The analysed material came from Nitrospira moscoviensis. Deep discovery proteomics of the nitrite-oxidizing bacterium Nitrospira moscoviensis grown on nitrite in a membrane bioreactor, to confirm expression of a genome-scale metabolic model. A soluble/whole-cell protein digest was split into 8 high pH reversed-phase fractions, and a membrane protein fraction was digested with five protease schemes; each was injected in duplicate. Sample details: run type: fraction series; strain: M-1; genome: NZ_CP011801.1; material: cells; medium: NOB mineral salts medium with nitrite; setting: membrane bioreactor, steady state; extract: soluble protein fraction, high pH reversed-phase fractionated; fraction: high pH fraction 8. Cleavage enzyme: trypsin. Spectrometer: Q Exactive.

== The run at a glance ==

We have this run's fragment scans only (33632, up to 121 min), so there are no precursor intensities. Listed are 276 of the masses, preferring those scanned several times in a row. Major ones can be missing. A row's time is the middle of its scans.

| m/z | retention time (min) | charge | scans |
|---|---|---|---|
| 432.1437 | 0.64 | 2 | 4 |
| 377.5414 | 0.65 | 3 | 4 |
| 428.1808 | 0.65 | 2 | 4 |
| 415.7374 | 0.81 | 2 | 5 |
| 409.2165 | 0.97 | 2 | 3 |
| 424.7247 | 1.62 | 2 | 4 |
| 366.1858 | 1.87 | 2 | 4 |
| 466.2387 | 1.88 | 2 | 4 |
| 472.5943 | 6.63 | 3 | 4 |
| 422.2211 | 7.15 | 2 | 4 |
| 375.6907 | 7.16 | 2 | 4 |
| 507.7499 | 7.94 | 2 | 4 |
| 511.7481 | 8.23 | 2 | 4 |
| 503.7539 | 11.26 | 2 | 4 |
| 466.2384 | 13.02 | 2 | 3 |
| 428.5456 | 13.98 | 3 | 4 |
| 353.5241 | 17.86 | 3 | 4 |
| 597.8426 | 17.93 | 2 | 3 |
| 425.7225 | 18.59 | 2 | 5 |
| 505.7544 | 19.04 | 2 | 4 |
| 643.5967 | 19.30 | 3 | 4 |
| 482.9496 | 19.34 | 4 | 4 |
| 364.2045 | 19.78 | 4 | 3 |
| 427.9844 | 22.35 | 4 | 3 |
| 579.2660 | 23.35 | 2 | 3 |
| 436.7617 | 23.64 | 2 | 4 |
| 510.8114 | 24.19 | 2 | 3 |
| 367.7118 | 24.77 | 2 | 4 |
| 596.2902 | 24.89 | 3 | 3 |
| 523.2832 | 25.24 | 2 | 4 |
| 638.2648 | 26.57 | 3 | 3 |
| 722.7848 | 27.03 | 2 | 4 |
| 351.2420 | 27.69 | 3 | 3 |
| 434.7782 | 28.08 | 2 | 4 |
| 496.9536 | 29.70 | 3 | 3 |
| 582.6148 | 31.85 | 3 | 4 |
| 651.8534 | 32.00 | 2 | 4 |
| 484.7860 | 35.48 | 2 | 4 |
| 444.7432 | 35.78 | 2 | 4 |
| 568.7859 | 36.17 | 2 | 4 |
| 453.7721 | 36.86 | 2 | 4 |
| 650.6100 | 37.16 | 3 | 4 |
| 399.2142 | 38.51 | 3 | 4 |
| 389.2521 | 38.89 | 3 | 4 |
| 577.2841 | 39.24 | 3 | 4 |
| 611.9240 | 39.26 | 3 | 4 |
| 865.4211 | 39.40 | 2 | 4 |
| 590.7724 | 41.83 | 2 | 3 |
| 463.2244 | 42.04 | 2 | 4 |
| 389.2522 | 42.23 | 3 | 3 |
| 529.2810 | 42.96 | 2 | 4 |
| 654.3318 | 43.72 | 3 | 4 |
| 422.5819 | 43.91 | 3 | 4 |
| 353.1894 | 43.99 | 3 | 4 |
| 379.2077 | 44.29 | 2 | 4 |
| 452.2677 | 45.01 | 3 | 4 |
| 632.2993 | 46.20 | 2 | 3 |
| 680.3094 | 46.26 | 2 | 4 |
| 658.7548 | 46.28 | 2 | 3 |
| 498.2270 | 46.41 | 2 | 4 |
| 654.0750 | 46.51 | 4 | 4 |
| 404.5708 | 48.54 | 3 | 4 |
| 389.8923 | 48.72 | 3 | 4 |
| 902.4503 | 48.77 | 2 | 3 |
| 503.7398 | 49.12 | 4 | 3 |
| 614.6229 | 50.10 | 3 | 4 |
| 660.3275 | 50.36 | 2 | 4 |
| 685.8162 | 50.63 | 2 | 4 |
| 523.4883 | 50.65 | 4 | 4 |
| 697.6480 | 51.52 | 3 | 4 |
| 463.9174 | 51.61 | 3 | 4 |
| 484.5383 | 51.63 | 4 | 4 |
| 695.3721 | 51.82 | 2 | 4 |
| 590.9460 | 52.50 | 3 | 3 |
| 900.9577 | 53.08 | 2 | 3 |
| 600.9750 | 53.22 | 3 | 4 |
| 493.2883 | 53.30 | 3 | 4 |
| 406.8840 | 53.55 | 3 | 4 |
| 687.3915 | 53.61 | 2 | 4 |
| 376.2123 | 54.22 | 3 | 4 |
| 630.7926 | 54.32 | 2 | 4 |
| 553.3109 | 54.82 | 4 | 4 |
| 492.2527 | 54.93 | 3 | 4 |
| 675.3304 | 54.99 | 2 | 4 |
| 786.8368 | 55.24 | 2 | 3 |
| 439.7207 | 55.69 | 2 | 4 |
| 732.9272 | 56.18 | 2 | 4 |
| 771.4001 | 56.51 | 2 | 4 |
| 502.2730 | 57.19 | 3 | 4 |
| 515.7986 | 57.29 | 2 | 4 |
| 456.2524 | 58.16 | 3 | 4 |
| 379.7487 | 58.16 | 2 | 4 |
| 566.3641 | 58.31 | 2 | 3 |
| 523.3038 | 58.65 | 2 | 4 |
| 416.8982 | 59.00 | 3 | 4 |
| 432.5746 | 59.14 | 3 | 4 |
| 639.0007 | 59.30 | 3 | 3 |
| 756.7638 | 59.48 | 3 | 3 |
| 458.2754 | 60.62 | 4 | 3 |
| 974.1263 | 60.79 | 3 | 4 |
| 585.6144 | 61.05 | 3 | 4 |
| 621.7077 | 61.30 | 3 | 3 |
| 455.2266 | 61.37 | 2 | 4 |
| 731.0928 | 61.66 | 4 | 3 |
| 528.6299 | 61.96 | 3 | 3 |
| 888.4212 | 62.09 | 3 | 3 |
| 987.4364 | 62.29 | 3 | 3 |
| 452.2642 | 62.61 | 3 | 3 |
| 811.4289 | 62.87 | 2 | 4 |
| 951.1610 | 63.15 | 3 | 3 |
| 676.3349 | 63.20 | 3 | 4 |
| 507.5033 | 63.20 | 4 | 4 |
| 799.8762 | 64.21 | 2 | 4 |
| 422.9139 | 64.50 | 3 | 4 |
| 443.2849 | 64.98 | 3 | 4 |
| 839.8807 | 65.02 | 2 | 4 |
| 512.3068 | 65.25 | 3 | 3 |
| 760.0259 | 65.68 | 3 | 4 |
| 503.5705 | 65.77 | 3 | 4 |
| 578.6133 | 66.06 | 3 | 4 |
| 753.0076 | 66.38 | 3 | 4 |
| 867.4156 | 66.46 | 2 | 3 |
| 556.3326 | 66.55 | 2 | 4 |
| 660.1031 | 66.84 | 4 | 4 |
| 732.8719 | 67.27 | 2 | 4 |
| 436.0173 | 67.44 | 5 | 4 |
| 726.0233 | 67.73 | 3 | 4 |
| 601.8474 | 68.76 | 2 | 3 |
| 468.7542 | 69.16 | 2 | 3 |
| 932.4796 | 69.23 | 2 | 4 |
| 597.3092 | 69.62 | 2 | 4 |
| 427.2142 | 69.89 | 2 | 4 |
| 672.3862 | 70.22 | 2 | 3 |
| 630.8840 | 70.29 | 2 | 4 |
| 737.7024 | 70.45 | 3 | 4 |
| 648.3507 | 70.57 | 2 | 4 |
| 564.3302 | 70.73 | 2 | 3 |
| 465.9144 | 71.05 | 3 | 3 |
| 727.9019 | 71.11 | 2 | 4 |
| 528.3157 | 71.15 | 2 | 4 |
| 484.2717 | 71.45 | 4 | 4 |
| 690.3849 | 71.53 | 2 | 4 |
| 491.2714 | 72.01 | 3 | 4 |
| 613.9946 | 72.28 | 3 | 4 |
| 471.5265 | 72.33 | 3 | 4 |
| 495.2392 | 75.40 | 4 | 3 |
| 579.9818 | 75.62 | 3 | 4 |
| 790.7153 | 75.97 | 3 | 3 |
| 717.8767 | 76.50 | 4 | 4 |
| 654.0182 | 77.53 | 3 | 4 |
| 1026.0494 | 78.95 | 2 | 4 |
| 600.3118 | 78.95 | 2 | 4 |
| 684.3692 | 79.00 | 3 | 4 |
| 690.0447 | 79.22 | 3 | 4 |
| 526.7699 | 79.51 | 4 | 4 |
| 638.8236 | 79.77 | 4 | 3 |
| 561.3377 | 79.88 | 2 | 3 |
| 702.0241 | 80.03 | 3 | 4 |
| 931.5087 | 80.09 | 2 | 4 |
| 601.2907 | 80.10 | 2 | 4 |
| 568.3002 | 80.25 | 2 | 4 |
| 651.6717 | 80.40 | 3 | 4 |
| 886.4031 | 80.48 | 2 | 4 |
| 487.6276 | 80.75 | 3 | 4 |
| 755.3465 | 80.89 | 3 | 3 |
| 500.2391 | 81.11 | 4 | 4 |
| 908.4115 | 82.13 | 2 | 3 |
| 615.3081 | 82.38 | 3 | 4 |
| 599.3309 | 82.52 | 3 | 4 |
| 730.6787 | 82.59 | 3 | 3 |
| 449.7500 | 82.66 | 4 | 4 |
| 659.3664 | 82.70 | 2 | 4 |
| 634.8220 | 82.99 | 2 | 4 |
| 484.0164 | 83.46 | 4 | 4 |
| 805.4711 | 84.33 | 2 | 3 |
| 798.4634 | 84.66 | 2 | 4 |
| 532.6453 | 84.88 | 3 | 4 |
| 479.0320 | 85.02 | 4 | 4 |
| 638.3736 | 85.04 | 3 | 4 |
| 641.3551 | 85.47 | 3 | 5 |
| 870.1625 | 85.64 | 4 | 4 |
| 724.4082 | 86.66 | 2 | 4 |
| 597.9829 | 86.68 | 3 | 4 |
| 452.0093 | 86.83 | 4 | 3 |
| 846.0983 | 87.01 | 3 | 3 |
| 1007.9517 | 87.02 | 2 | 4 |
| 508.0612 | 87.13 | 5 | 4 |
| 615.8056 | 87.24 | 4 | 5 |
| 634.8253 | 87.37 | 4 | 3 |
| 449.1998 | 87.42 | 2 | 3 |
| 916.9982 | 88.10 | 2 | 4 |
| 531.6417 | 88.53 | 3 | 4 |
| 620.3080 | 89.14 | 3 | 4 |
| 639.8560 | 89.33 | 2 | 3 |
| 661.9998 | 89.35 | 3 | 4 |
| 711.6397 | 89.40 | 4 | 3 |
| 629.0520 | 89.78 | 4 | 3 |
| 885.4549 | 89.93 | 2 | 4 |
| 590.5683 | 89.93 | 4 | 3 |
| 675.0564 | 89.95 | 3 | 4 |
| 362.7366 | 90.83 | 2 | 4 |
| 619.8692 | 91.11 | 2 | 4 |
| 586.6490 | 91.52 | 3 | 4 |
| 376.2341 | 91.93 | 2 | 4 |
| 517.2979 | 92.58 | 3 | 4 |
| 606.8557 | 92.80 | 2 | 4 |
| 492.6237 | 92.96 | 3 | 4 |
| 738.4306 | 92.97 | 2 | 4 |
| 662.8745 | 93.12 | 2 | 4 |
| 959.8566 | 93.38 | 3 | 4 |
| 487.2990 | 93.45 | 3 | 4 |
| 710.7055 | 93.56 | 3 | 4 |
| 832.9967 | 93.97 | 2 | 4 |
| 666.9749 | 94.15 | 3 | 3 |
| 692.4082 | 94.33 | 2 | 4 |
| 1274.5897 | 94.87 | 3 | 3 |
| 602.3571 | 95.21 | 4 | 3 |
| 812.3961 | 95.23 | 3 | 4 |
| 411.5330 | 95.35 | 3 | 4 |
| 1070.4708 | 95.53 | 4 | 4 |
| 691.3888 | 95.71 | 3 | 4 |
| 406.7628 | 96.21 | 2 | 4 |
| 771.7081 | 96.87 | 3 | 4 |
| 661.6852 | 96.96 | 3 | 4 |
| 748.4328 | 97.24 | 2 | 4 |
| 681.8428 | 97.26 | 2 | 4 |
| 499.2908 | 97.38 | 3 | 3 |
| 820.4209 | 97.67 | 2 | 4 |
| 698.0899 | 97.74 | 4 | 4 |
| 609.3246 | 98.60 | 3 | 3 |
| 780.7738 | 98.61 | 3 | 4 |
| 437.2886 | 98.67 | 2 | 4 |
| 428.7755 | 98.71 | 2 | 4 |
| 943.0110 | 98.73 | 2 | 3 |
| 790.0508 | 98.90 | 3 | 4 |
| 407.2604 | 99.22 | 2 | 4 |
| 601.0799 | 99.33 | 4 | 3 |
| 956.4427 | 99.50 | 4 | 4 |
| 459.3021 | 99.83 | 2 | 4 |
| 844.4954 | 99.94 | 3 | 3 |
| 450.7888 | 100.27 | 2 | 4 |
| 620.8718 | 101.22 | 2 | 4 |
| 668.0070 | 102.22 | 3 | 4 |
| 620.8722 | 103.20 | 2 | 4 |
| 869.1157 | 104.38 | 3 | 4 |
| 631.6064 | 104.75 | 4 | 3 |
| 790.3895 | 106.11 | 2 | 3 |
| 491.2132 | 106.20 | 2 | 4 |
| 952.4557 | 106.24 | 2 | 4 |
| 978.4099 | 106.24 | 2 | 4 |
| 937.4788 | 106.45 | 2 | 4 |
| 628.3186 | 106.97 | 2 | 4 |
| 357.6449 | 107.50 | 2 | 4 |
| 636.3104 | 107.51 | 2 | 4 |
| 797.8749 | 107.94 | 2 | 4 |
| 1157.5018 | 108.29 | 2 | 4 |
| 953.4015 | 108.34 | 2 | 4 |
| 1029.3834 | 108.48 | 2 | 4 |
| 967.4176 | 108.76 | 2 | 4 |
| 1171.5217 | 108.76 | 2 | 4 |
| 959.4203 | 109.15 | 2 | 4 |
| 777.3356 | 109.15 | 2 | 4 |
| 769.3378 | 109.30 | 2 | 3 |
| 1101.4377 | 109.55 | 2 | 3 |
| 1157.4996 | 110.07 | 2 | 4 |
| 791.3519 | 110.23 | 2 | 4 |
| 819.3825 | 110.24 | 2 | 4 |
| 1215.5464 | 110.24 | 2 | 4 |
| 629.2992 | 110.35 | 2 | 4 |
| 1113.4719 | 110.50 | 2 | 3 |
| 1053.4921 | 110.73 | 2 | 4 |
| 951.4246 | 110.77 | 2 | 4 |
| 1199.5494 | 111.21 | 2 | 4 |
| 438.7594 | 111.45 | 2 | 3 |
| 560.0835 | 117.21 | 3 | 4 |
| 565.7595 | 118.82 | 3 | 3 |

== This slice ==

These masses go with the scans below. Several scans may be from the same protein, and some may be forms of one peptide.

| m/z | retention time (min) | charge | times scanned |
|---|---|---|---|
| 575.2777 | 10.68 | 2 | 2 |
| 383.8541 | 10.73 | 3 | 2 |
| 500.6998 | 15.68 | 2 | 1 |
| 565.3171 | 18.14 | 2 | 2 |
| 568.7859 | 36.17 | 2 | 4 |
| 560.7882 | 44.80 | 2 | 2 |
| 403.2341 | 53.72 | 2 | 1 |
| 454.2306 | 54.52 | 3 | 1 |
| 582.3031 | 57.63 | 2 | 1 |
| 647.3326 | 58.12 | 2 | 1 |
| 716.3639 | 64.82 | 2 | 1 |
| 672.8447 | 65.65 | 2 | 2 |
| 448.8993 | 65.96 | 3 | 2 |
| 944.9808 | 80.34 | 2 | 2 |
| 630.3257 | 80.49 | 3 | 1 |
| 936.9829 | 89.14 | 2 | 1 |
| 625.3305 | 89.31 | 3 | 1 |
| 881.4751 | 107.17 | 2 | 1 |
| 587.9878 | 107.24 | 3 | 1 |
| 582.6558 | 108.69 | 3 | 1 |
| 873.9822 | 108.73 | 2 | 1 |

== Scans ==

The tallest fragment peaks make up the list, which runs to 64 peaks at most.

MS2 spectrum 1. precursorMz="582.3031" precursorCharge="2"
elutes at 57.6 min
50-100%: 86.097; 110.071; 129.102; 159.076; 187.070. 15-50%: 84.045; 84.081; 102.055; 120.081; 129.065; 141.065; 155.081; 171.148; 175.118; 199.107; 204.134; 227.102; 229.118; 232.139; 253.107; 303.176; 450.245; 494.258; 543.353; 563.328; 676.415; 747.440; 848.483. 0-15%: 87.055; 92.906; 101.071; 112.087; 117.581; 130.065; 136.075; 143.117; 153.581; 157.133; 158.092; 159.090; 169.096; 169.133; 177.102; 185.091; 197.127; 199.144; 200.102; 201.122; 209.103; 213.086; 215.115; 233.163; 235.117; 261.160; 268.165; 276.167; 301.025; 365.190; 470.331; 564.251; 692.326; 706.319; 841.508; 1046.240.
Rank 1: GEETALLFAGR 0.99
Source protein: Ribonuclease VapC (vapC, A0A0K2GIA7)
Peak annotations: 84.045 is E-H2O immonium, 86.097 is L/I immonium, 101.071 is int. AG-CO, 102.055 is E immonium, 112.087 is R-NH3 immonium, 120.081 is F immonium, 129.065 is int. AG, 158.092 is y1-NH3+, 159.076 is a2+, 175.118 is y1+, 187.070 is b2+, 215.115 is y2-NH3+, 232.139 is y2+, 233.163 is int. LF-CO, 261.160 is int. LF, 303.176 is y3+, 450.245 is y4+, 563.328 is y5+, 676.415 is y6+, 747.440 is y7+, 848.483 is y8+

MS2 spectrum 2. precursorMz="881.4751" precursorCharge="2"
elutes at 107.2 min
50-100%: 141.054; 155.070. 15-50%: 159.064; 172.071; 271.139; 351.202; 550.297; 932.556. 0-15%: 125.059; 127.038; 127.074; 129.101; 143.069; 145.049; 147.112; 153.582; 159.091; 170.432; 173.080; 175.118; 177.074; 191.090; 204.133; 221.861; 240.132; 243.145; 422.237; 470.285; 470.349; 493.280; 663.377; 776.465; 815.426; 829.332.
Rank 1: GNVLDM(ox)AIGVIIGAAFGK 0.99
Source protein: Large-conductance mechanosensitive channel (mscL, A0A0K2G702)
Peak annotations: 129.101 is y1-H2O+, 147.112 is y1+, 172.071 is b2+, 204.133 is y2+, 243.145 is a3+, 271.139 is b3+, 351.202 is y3+, 422.237 is y4+, 493.280 is y5+, 550.297 is y6+, 663.377 is y7+, 776.465 is y8+, 932.556 is y10+

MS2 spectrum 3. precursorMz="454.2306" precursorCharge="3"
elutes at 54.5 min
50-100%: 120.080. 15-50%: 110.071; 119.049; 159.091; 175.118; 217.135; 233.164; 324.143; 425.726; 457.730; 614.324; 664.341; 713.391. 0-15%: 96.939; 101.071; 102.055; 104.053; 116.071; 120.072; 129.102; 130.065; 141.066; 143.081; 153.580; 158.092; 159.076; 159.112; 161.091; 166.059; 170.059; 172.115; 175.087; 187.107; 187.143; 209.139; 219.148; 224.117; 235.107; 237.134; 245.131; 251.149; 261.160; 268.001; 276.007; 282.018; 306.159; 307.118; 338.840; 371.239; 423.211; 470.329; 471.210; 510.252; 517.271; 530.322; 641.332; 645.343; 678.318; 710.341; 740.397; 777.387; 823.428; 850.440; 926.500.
Rank 1: LFWHVNEIM(ox)R 0.99
Source protein: Cytochrome ubiquinol oxidase subunit I (NITMOv2_3643, A0A0K2GGF2)
Peak annotations: 102.055 is E immonium, 104.053 is M immonium, 110.071 is H immonium, 120.080 is F immonium, 158.092 is y1-NH3+, 159.091 is W immonium, 175.118 is y1+, 233.164 is a2+, 261.160 is b2+, 371.239 is y3-CH4SO+, 423.211 is int. WHV, 425.726 is y7-CH4SO++, 457.730 is y7++, 471.210 is int. FWH, 614.324 is y5-CH4SO+, 678.318 is y5+, 713.391 is y6-CH4SO+, 777.387 is y6+

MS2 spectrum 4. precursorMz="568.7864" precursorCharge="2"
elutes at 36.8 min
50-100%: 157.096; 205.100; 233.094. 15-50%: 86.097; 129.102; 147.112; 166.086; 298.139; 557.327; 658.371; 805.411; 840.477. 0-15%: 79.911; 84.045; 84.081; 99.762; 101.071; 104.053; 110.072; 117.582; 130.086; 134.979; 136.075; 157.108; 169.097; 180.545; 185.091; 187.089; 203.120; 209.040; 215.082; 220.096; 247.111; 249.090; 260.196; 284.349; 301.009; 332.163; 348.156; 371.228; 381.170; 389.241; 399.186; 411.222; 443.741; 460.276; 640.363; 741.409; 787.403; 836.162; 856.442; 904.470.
Rank 1: TMVM(ox)TPAELK 0.99
Source protein: Cytochrome ubiquinol oxidase subunit I (NITMOv2_3643, A0A0K2GGF2)
Peak annotations: 84.045 is E-H2O immonium, 84.081 is K-NH3 immonium, 86.097 is L/I immonium, 104.053 is M immonium, 129.102 is y1-H2O+, 130.086 is y1-NH3+, 147.112 is y1+, 169.097 is int. PA, 205.100 is a2+, 215.082 is b2-H2O+, 233.094 is b2+, 247.111 is int. VM(ox), 249.090 is int. M(ox)T, 260.196 is y2+, 298.139 is int. PAE, 332.163 is b3+, 348.156 is int. VM(ox)T, 371.228 is y3-H2O+, 389.241 is y3+, 399.186 is int. TPAE, 411.222 is int. PAEL, 443.741 is y8-H2O++, 460.276 is y4+, 557.327 is y5+, 640.363 is y6-H2O+, 658.371 is y6+, 741.409 is y7-CH4SO+, 787.403 is y7-H2O+, 805.411 is y7+, 840.477 is y8-CH4SO+, 904.470 is y8+

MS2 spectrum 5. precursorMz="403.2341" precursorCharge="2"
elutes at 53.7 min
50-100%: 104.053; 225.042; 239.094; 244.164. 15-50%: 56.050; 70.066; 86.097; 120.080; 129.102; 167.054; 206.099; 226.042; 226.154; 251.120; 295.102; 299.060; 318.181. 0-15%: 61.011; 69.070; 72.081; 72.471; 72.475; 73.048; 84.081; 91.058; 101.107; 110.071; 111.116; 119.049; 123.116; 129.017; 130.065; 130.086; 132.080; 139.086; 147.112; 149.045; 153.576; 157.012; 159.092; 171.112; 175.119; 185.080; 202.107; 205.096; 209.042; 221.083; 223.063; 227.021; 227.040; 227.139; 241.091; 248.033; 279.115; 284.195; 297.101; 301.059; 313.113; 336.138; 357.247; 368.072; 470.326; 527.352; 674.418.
Rank 1: MFGLIPK 0.99
Source protein: Phosphate transport regulator (NITMOv2_0712, A0A0K2G864)
Peak annotations: 70.066 is P immonium, 84.081 is K-NH3 immonium, 86.097 is L/I immonium, 101.107 is K immonium, 104.053 is M immonium, 120.080 is F immonium, 129.102 is y1-H2O+, 130.086 is y1-NH3+, 147.112 is y1+, 171.112 is int. GL, 205.096 is int. FG, 226.154 is y2-H2O+, 227.139 is y2-NH3+, 244.164 is y2+, 251.120 is a2+, 279.115 is b2+, 284.195 is int. GLI, 318.181 is int. FGL, 336.138 is b3+, 357.247 is y3+, 470.326 is y4+, 527.352 is y5+, 674.418 is y6+

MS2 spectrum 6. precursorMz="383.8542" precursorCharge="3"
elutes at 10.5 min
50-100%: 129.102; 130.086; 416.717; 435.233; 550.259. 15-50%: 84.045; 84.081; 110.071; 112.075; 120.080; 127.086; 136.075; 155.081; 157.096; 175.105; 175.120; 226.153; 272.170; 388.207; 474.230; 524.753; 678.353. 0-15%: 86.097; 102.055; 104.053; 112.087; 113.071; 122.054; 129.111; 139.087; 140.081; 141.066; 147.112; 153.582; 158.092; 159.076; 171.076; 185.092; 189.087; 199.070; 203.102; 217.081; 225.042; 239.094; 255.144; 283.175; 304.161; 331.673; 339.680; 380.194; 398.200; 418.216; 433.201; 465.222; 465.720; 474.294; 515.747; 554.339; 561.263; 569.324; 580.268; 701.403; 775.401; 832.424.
Rank 1: TTDGPKDYPR 0.99
Source protein: Cytochrome ubiquinol oxidase subunit I (NITMOv2_3643, A0A0K2GGF2)
Peak annotations: 84.081 is K-NH3 immonium, 112.087 is R-NH3 immonium, 127.086 is int. GP-CO, 136.075 is Y immonium, 155.081 is int. GP, 158.092 is y1-NH3+, 175.105 is a2+, 175.120 is y1+, 185.092 is b2-H2O+, 189.087 is int. TD-CO, 199.070 is int. TD-H2O, 203.102 is b2+, 217.081 is int. TD, 226.153 is int. PK, 255.144 is y2-NH3+, 272.170 is y2+, 283.175 is int. GPK, 339.680 is y5++, 388.207 is y6++, 398.200 is int. DGPK, 416.717 is y7++, 435.233 is y3+, 465.222 is y8-H2O++, 465.720 is y8-NH3++, 474.230 is y8++, 515.747 is y9-H2O++, 524.753 is y9++, 550.259 is y4+, 678.353 is y5+, 775.401 is y6+, 832.424 is y7+

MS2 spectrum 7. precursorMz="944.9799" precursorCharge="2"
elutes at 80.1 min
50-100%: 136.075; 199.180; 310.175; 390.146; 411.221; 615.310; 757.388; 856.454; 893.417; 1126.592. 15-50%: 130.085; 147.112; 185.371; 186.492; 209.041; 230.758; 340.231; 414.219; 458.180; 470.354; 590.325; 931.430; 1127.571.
Rank 1: ILGNM(ox)AFGGGVVAAYAAYK 0.90
Source protein: Cytochrome ubiquinol oxidase subunit I (NITMOv2_3643, A0A0K2GGF2)
Peak annotations: 130.085 is y1-NH3+, 136.075 is Y immonium, 147.112 is y1+, 199.180 is a2+, 310.175 is y2+, 390.146 is int. GNM(ox)A, 615.310 is y5+, 757.388 is y7+, 856.454 is y8+, 1126.592 is y12+

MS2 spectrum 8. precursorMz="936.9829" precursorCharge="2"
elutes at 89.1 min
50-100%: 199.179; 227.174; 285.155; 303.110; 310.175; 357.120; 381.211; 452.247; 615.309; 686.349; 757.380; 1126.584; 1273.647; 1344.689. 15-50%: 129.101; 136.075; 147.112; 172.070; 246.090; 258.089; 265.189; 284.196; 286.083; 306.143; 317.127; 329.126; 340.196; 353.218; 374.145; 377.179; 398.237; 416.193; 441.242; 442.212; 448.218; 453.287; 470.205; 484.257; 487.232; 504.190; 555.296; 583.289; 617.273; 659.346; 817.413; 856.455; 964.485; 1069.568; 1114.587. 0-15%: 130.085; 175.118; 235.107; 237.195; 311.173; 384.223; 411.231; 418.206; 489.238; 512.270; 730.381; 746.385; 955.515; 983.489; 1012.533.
Compared with scan 7, the neutral mass is about 15.99 Da lighter. Recurring here: scan 7's y1+, y2+, y5+, y7+, y8+ and y12+.
Rank 1: ILGNMAFGGGVVAAYAAYK 0.99
Source protein: Cytochrome ubiquinol oxidase subunit I (NITMOv2_3643, A0A0K2GGF2)
Peak annotations: 129.101 is y1-H2O+, 130.085 is y1-NH3+, 136.075 is Y immonium, 147.112 is y1+, 172.070 is int. GN, 199.179 is a2+, 227.174 is b2+, 235.107 is int. AY, 246.090 is int. NM, 284.196 is b3+, 285.155 is int. LGN, 303.110 is int. GNM, 306.143 is int. AAY, 310.175 is y2+, 317.127 is int. NMA, 374.145 is int. GNMA, 377.179 is int. AAYA, 381.211 is y3+, 398.237 is b4+, 416.193 is int. LGNM, 452.247 is y4+, 583.289 is b6-NH3+, 615.309 is y5+, 686.349 is y6+, 757.380 is y7+, 856.455 is y8+, 955.515 is y9+, 1012.533 is y10+, 1069.568 is y11+, 1126.584 is y12+, 1273.647 is y13+, 1344.689 is y14+

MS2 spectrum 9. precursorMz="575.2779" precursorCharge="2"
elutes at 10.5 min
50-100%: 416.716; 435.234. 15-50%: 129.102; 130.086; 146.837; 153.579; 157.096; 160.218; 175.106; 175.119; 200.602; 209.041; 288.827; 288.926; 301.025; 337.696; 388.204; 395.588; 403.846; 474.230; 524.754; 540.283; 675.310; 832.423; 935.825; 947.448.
The same neutral mass as scan 6, at another charge and at about the same time. Shared peaks include that scan's y1+, y3+, y6++, y7+, y7++, y8++ and y9++.
Rank 1: TTDGPKDYPR 0.99
Source protein: Cytochrome ubiquinol oxidase subunit I (NITMOv2_3643, A0A0K2GGF2)
Peak annotations: 175.106 is a2+, 175.119 is y1+, 388.204 is y6++, 416.716 is y7++, 435.234 is y3+, 474.230 is y8++, 524.754 is y9++, 832.423 is y7+, 947.448 is y8+

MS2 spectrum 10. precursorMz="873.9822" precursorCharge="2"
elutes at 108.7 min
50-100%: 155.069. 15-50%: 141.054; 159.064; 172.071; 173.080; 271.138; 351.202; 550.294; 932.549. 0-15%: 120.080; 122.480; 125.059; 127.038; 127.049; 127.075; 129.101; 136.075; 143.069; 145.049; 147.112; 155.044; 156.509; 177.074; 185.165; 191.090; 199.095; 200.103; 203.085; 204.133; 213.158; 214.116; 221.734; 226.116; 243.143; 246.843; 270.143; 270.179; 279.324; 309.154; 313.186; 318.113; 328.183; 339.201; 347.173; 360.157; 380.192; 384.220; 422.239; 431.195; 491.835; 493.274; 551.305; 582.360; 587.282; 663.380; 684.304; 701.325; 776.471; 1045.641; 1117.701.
Rank 1: GNVLDMAIGVIIGAAFGK at M+1 0.99
Source protein: Large-conductance mechanosensitive channel (mscL, A0A0K2G702)
Peak annotations: 120.080 is F immonium, 129.101 is y1-H2O+, 147.112 is y1+, 155.044 is b2-NH3+, 172.071 is b2+, 200.103 is int. GAA, 204.133 is y2+, 243.143 is a3+, 270.179 is int. IGV, 271.138 is b3+, 313.186 is int. IGAA, 318.113 is int. DMA, 328.183 is int. VLD, 347.173 is int. GAAF, 351.202 is y3+, 360.157 is int. LDM, 384.220 is b4+, 422.239 is y4+, 431.195 is int. LDMA, 493.274 is y5+, 550.294 is y6+, 663.380 is y7+, 684.304 is b7-NH3+, 701.325 is b7+, 776.471 is y8+, 932.549 is y10+, 1045.641 is y11+

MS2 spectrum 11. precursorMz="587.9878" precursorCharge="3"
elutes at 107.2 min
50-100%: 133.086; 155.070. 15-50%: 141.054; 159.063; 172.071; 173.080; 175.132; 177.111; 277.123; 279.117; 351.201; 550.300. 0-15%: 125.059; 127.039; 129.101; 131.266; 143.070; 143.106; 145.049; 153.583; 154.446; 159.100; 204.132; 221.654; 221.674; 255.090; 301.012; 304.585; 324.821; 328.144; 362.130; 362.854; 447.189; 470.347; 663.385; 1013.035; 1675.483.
The same neutral mass as scan 2, at another charge and at about the same time. Recurring here: that scan's b2+, y2+, y3+, y6+ and y7+.
Rank 1: GNVLDM(ox)AIGVIIGAAFGK 0.90
Source protein: Large-conductance mechanosensitive channel (mscL, A0A0K2G702)
Peak annotations: 129.101 is y1-H2O+, 172.071 is b2+, 204.132 is y2+, 351.201 is y3+, 550.300 is y6+, 663.385 is y7+

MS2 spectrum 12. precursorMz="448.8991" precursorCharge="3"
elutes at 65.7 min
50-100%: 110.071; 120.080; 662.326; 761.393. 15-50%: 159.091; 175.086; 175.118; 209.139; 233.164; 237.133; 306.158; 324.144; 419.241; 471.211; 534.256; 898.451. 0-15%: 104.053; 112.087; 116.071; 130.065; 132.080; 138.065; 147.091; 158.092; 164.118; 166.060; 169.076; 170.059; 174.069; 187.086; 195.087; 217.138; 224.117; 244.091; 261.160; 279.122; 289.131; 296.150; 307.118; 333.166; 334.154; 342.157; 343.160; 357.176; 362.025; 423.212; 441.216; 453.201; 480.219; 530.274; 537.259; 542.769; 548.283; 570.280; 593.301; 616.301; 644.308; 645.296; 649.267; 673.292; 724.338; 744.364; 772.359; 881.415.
Against scan 3, the neutral mass is about 15.99 Da lighter. Recurring here: scan 3's b2+ and y1+. Shifted by that mass: that scan's y5+ to 662.326, y6+ to 761.393.
Rank 1: LFWHVNEIMR 0.99
Source protein: Cytochrome ubiquinol oxidase subunit I (NITMOv2_3643, A0A0K2GGF2)
Peak annotations: 104.053 is M immonium, 110.071 is H immonium, 112.087 is R-NH3 immonium, 120.080 is F immonium, 158.092 is y1-NH3+, 159.091 is W immonium, 175.118 is y1+, 209.139 is int. HV-CO, 233.164 is a2+, 237.133 is int. HV, 244.091 is int. NE, 261.160 is b2+, 289.131 is y2-NH3+, 296.150 is int. WH-CO, 306.158 is y2+, 324.144 is int. WH, 334.154 is int. FW, 343.160 is int. VNE, 357.176 is int. NEI, 419.241 is y3+, 423.212 is int. WHV, 441.216 is y7-NH3++, 471.211 is int. FWH, 480.219 is int. HVNE, 530.274 is y4-H2O+, 534.256 is y8-NH3++, 542.769 is y8++, 548.283 is y4+, 570.280 is int. FWHV, 616.301 is y9++, 644.308 is y5-H2O+, 645.296 is y5-NH3+, 662.326 is y5+, 744.364 is y6-NH3+, 761.393 is y6+, 898.451 is y7+

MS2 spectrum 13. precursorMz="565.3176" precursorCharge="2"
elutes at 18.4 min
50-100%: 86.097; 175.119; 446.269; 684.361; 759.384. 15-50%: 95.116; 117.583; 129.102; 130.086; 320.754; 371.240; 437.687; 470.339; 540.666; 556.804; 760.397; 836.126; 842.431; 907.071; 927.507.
Rank 1: ITRPTDSAIR 0.90
Source protein: Phosphate transport regulator (NITMOv2_0712, A0A0K2G864)
Peak annotations: 86.097 is L/I immonium, 175.119 is y1+, 371.240 is b3+, 446.269 is y4+, 556.804 is p-NH3++, 684.361 is b6+, 759.384 is y7+, 842.431 is b8+

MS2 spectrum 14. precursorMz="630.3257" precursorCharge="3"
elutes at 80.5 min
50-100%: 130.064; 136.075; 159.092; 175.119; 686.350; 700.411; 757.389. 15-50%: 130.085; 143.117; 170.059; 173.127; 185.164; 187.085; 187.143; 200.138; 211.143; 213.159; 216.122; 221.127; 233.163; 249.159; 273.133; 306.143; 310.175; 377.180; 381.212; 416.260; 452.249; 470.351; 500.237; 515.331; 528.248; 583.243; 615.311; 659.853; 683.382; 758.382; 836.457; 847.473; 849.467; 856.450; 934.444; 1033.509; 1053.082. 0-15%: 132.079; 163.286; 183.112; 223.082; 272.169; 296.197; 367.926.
Same neutral mass as scan 7, at another charge and at about the same time. Recurring here: that scan's y2+, y5+, y7+ and y8+.
Rank 1: ILGNM(ox)AFGGGVVAAYAAYK 0.90
Source protein: Cytochrome ubiquinol oxidase subunit I (NITMOv2_3643, A0A0K2GGF2)
Peak annotations: 130.085 is y1-NH3+, 136.075 is Y immonium, 306.143 is int. AAY, 310.175 is y2+, 377.180 is int. AAYA, 381.212 is y3+, 452.249 is y4+, 528.248 is b5-NH3+, 615.311 is y5+, 686.350 is y6+, 757.389 is y7+, 856.450 is y8+, 934.444 is b10+, 1033.509 is b11+

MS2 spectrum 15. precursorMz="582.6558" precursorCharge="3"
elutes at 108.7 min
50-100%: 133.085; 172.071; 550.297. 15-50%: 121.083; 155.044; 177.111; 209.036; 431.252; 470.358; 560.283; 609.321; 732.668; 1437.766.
Rank 1: GNVLDMAIGVIIGAAFGK 0.60
Source protein: Large-conductance mechanosensitive channel (mscL, A0A0K2G702), if the peptide is right
Peak annotations: 155.044 is b2-NH3+, 172.071 is b2+, 550.297 is y6+

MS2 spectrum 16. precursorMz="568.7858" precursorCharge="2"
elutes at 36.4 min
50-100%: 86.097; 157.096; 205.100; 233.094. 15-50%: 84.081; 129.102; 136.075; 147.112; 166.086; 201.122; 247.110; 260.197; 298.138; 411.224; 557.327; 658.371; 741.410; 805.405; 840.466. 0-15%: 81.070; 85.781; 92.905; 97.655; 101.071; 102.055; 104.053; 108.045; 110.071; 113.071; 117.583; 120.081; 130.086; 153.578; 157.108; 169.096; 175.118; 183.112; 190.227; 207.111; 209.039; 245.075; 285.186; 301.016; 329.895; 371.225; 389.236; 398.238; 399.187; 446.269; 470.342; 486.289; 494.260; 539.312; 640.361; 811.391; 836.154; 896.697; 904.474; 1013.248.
The same precursor as scan 4 and at about the same time. Recurring here: scan 4's b2+, y1+, y2+, y3+, y5+, y6+, y7+ and y8+.
Rank 1: TMVM(ox)TPAELK 0.99
Source protein: Cytochrome ubiquinol oxidase subunit I (NITMOv2_3643, A0A0K2GGF2)
Peak annotations: 84.081 is K-NH3 immonium, 86.097 is L/I immonium, 102.055 is E immonium, 104.053 is M immonium, 129.102 is y1-H2O+, 130.086 is y1-NH3+, 147.112 is y1+, 169.096 is int. PA, 205.100 is a2+, 233.094 is b2+, 247.110 is int. VM(ox), 260.197 is y2+, 298.138 is int. PAE, 371.225 is y3-H2O+, 389.236 is y3+, 399.187 is int. TPAE, 539.312 is y5-H2O+, 557.327 is y5+, 640.361 is y6-H2O+, 658.371 is y6+, 741.410 is y7-CH4SO+, 805.405 is y7+, 904.474 is y8+

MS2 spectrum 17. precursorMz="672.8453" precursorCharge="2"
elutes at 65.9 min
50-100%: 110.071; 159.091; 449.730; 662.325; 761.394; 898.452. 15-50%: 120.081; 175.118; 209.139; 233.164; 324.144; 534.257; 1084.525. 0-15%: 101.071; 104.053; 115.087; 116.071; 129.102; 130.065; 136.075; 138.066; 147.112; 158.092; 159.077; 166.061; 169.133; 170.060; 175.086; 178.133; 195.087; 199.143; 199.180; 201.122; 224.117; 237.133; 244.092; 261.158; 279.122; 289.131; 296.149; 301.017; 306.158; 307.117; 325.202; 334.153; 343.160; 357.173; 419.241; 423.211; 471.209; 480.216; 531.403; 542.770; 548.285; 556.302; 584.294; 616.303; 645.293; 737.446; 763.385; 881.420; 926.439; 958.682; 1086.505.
The same neutral mass as scan 12, in a different charge state and at about the same time. Recurring here: scan 12's y2+, y3+, y4+, y5+, y6+, y7+, y8++ and y9++.
Rank 1: LFWHVNEIMR 0.99
Source protein: Cytochrome ubiquinol oxidase subunit I (NITMOv2_3643, A0A0K2GGF2)
Peak annotations: 104.053 is M immonium, 110.071 is H immonium, 120.081 is F immonium, 158.092 is y1-NH3+, 159.091 is W immonium, 175.118 is y1+, 209.139 is int. HV-CO, 233.164 is a2+, 237.133 is int. HV, 244.092 is int. NE, 261.158 is b2+, 289.131 is y2-NH3+, 296.149 is int. WH-CO, 306.158 is y2+, 324.144 is int. WH, 334.153 is int. FW, 343.160 is int. VNE, 357.173 is int. NEI, 419.241 is y3+, 423.211 is int. WHV, 449.730 is y7++, 471.209 is int. FWH, 480.216 is int. HVNE, 534.257 is y8-NH3++, 542.770 is y8++, 548.285 is y4+, 556.302 is a4+, 584.294 is b4+, 616.303 is y9++, 645.293 is y5-NH3+, 662.325 is y5+, 761.394 is y6+, 881.420 is y7-NH3+, 898.452 is y7+, 926.439 is b7+, 1084.525 is y8+

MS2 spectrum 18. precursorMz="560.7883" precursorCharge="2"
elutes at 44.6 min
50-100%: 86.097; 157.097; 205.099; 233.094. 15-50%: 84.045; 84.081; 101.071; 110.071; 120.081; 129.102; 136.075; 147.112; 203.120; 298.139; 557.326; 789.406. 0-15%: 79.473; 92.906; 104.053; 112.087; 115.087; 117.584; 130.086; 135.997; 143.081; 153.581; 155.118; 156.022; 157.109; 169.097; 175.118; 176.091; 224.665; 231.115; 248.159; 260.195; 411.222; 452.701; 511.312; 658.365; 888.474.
Compared with scan 16, this peptide measures about 15.99 Da lighter. Recurring here: that scan's b2+, y1+, y2+, y5+ and y6+. Shifted by that mass: that scan's y7+ to 789.406, y8+ to 888.474.
Rank 1: TMVMTPAELK 0.99
Source protein: Cytochrome ubiquinol oxidase subunit I (NITMOv2_3643, A0A0K2GGF2)
Peak annotations: 84.045 is E-H2O immonium, 84.081 is K-NH3 immonium, 86.097 is L/I immonium, 104.053 is M immonium, 129.102 is y1-H2O+, 130.086 is y1-NH3+, 147.112 is y1+, 169.097 is int. PA, 203.120 is int. MV-CO, 205.099 is a2+, 231.115 is int. MV, 233.094 is b2+, 260.195 is y2+, 298.139 is int. PAE, 411.222 is int. PAEL, 557.326 is y5+, 658.365 is y6+, 789.406 is y7+, 888.474 is y8+

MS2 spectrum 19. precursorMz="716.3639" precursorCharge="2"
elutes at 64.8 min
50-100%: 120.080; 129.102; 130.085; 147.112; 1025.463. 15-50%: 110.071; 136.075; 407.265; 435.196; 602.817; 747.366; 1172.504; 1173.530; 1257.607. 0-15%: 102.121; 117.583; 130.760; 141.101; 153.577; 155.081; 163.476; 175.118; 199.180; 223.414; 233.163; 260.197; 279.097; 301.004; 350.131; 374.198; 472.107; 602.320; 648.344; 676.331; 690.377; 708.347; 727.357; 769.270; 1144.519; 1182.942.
Rank 1: RYDQLAYDFIK 0.99
Source protein: Cytochrome ubiquinol oxidase subunit I (NITMOv2_3643, A0A0K2GGF2)
Peak annotations: 120.080 is F immonium, 129.102 is y1-H2O+, 130.085 is y1-NH3+, 136.075 is Y immonium, 147.112 is y1+, 260.197 is y2+, 279.097 is int. YD, 350.131 is int. AYD, 374.198 is b6++, 407.265 is y3+, 435.196 is b3+, 648.344 is a5+, 676.331 is b5+, 747.366 is b6+, 1025.463 is b8+, 1257.607 is y10-H2O+

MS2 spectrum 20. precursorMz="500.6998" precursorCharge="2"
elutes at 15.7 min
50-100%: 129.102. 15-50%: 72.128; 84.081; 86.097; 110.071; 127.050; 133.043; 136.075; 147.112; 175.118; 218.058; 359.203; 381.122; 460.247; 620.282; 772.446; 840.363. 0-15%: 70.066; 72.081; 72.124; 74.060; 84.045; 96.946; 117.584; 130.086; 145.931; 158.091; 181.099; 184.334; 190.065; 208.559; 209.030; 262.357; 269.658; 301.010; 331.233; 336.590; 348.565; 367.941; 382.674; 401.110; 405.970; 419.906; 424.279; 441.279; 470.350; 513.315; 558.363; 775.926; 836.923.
Rank 1: C(cam)GYC(cam)TPSR 0.99
Source protein: ACT domain-containing protein (NITMOv2_2302, A0A0K2GCP3)
Peak annotations: 70.066 is P immonium, 74.060 is T immonium, 133.043 is a1+, 136.075 is Y immonium, 158.091 is y1-NH3+, 175.118 is y1+, 190.065 is a2+, 218.058 is b2+, 359.203 is y3+, 381.122 is b3+, 460.247 is y4+, 620.282 is y5+, 840.363 is y7+

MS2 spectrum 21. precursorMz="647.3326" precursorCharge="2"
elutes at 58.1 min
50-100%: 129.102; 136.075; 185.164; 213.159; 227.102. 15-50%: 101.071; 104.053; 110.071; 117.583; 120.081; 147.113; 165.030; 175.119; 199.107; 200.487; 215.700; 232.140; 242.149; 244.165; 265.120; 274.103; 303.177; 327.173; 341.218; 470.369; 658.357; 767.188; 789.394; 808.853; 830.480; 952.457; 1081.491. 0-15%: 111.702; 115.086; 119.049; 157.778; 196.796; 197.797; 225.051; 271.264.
Rank 1: VLEYMNQLAGR 0.99
Source protein: Putative cation efflux system protein SilA (silA, A0A0K2GBM3)
Peak annotations: 101.071 is Q immonium, 104.053 is M immonium, 136.075 is Y immonium, 175.119 is y1+, 185.164 is a2+, 213.159 is b2+, 232.140 is y2+, 242.149 is int. QL, 303.177 is y3+, 658.357 is y6+, 789.394 is y7+, 952.457 is y8+, 1081.491 is y9+

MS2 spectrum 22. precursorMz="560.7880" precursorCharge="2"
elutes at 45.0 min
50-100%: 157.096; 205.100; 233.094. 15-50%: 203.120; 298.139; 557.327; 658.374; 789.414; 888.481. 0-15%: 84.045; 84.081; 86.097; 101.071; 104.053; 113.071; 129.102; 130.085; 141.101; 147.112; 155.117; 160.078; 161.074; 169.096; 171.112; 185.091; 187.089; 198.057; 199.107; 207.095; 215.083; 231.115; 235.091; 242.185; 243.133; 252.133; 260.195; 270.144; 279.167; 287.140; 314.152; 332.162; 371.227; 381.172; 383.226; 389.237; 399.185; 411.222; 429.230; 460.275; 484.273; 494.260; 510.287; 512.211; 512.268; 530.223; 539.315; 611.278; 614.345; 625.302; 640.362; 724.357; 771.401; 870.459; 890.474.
The same precursor as scan 18 and at about the same time. Shared peaks include that scan's b2+, y1+, y2+, y5+, y6+, y7+ and y8+.
Rank 1: TMVMTPAELK 0.99
Source protein: Cytochrome ubiquinol oxidase subunit I (NITMOv2_3643, A0A0K2GGF2)
Peak annotations: 84.045 is E-H2O immonium, 84.081 is K-NH3 immonium, 86.097 is L/I immonium, 104.053 is M immonium, 129.102 is y1-H2O+, 130.085 is y1-NH3+, 141.101 is int. PA-CO, 147.112 is y1+, 169.096 is int. PA, 171.112 is int. TP-CO, 199.107 is int. TP, 203.120 is int. MV-CO, 205.100 is a2+, 215.083 is b2-H2O+, 231.115 is int. MV, 233.094 is b2+, 242.185 is y2-H2O+, 243.133 is int. EL, 252.133 is int. TPA-H2O, 260.195 is y2+, 270.144 is int. TPA, 279.167 is y5++, 298.139 is int. PAE, 314.152 is b3-H2O+, 332.162 is b3+, 371.227 is y3-H2O+, 389.237 is y3+, 399.185 is int. TPAE, 411.222 is int. PAEL, 460.275 is y4+, 539.315 is y5-H2O+, 557.327 is y5+, 640.362 is y6-H2O+, 658.374 is y6+, 771.401 is y7-H2O+, 789.414 is y7+, 888.481 is y8+

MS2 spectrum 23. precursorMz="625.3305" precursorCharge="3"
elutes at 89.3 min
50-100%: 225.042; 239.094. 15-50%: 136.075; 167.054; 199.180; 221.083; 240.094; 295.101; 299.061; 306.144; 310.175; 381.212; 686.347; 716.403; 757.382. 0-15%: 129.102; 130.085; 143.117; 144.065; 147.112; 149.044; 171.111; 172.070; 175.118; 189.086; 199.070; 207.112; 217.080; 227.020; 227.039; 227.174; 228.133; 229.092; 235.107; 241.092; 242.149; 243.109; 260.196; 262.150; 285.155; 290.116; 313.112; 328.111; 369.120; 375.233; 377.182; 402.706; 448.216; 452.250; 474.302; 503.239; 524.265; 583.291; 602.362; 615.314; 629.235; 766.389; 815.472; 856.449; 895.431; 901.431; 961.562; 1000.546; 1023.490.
Rank 1: ILGNMAFGGGVVAAYAAYK at M+1 0.90
Source protein: Cytochrome ubiquinol oxidase subunit I (NITMOv2_3643, A0A0K2GGF2)
Peak annotations: 129.102 is y1-H2O+, 130.085 is y1-NH3+, 136.075 is Y immonium, 147.112 is y1+, 172.070 is int. GGG, 199.180 is a2+, 227.174 is b2+, 242.149 is int. VAA, 285.155 is int. LGN, 306.144 is int. AAY, 310.175 is y2+, 377.182 is int. AAYA, 381.212 is y3+, 452.250 is y4+, 583.291 is b6-NH3+, 615.314 is y5+, 686.347 is y6+, 757.382 is y7+, 856.449 is y8+

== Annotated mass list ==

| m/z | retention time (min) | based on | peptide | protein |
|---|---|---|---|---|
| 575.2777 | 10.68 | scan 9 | TTDGPKDYPR | Cytochrome ubiquinol oxidase subunit I (A0A0K2GGF2) |
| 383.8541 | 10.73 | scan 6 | TTDGPKDYPR | Cytochrome ubiquinol oxidase subunit I (A0A0K2GGF2) |
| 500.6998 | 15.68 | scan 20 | C(cam)GYC(cam)TPSR | ACT domain-containing protein (A0A0K2GCP3) |
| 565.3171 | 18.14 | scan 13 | ITRPTDSAIR | Phosphate transport regulator (A0A0K2G864) |
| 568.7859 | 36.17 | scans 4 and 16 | TMVM(ox)TPAELK | Cytochrome ubiquinol oxidase subunit I (A0A0K2GGF2) |
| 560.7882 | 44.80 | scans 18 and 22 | TMVMTPAELK | Cytochrome ubiquinol oxidase subunit I (A0A0K2GGF2) |
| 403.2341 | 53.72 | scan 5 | MFGLIPK | Phosphate transport regulator (A0A0K2G864) |
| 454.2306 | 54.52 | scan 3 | LFWHVNEIM(ox)R | Cytochrome ubiquinol oxidase subunit I (A0A0K2GGF2) |
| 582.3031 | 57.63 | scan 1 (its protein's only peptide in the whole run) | GEETALLFAGR | vapC (rests on one peptide) |
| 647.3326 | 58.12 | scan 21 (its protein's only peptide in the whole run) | VLEYMNQLAGR | silA (rests on one peptide) |
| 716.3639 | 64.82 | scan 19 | RYDQLAYDFIK | Cytochrome ubiquinol oxidase subunit I (A0A0K2GGF2) |
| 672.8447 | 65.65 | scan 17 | LFWHVNEIMR | Cytochrome ubiquinol oxidase subunit I (A0A0K2GGF2) |
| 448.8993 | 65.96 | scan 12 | LFWHVNEIMR | Cytochrome ubiquinol oxidase subunit I (A0A0K2GGF2) |
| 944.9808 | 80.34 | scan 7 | ILGNM(ox)AFGGGVVAAYAAYK | Cytochrome ubiquinol oxidase subunit I (A0A0K2GGF2) |
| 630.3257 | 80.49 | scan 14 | ILGNM(ox)AFGGGVVAAYAAYK | Cytochrome ubiquinol oxidase subunit I (A0A0K2GGF2) |
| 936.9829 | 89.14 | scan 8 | ILGNMAFGGGVVAAYAAYK | Cytochrome ubiquinol oxidase subunit I (A0A0K2GGF2) |
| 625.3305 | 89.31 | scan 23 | ILGNMAFGGGVVAAYAAYK at M+1 | Cytochrome ubiquinol oxidase subunit I (A0A0K2GGF2) |
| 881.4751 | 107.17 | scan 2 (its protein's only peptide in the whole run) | GNVLDM(ox)AIGVIIGAAFGK | mscL (rests on one peptide) |
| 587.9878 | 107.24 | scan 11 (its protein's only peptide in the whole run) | GNVLDM(ox)AIGVIIGAAFGK | mscL (rests on one peptide) |
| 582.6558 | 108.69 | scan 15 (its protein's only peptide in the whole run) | GNVLDMAIGVIIGAAFGK (uncertain) | mscL, if the peptide is right (rests on one peptide) |
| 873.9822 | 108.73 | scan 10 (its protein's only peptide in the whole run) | GNVLDMAIGVIIGAAFGK at M+1 | mscL (rests on one peptide) |

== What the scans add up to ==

- Scans 3, 4, 6, 7, 8, 9, 12, 14, 16, 17, 18, 19, 22 and 23: 5 peptides of Cytochrome ubiquinol oxidase subunit I (NITMOv2_3643, A0A0K2GGF2). These scans cover residues 70-79, 127-137, 267-285, 401-410 and 563-572 of its 634 residues.
- Scans 5 and 13: 2 peptides of Phosphate transport regulator (NITMOv2_0712, A0A0K2G864). These scans cover residues 1-7 and 103-112 of its 205 residues.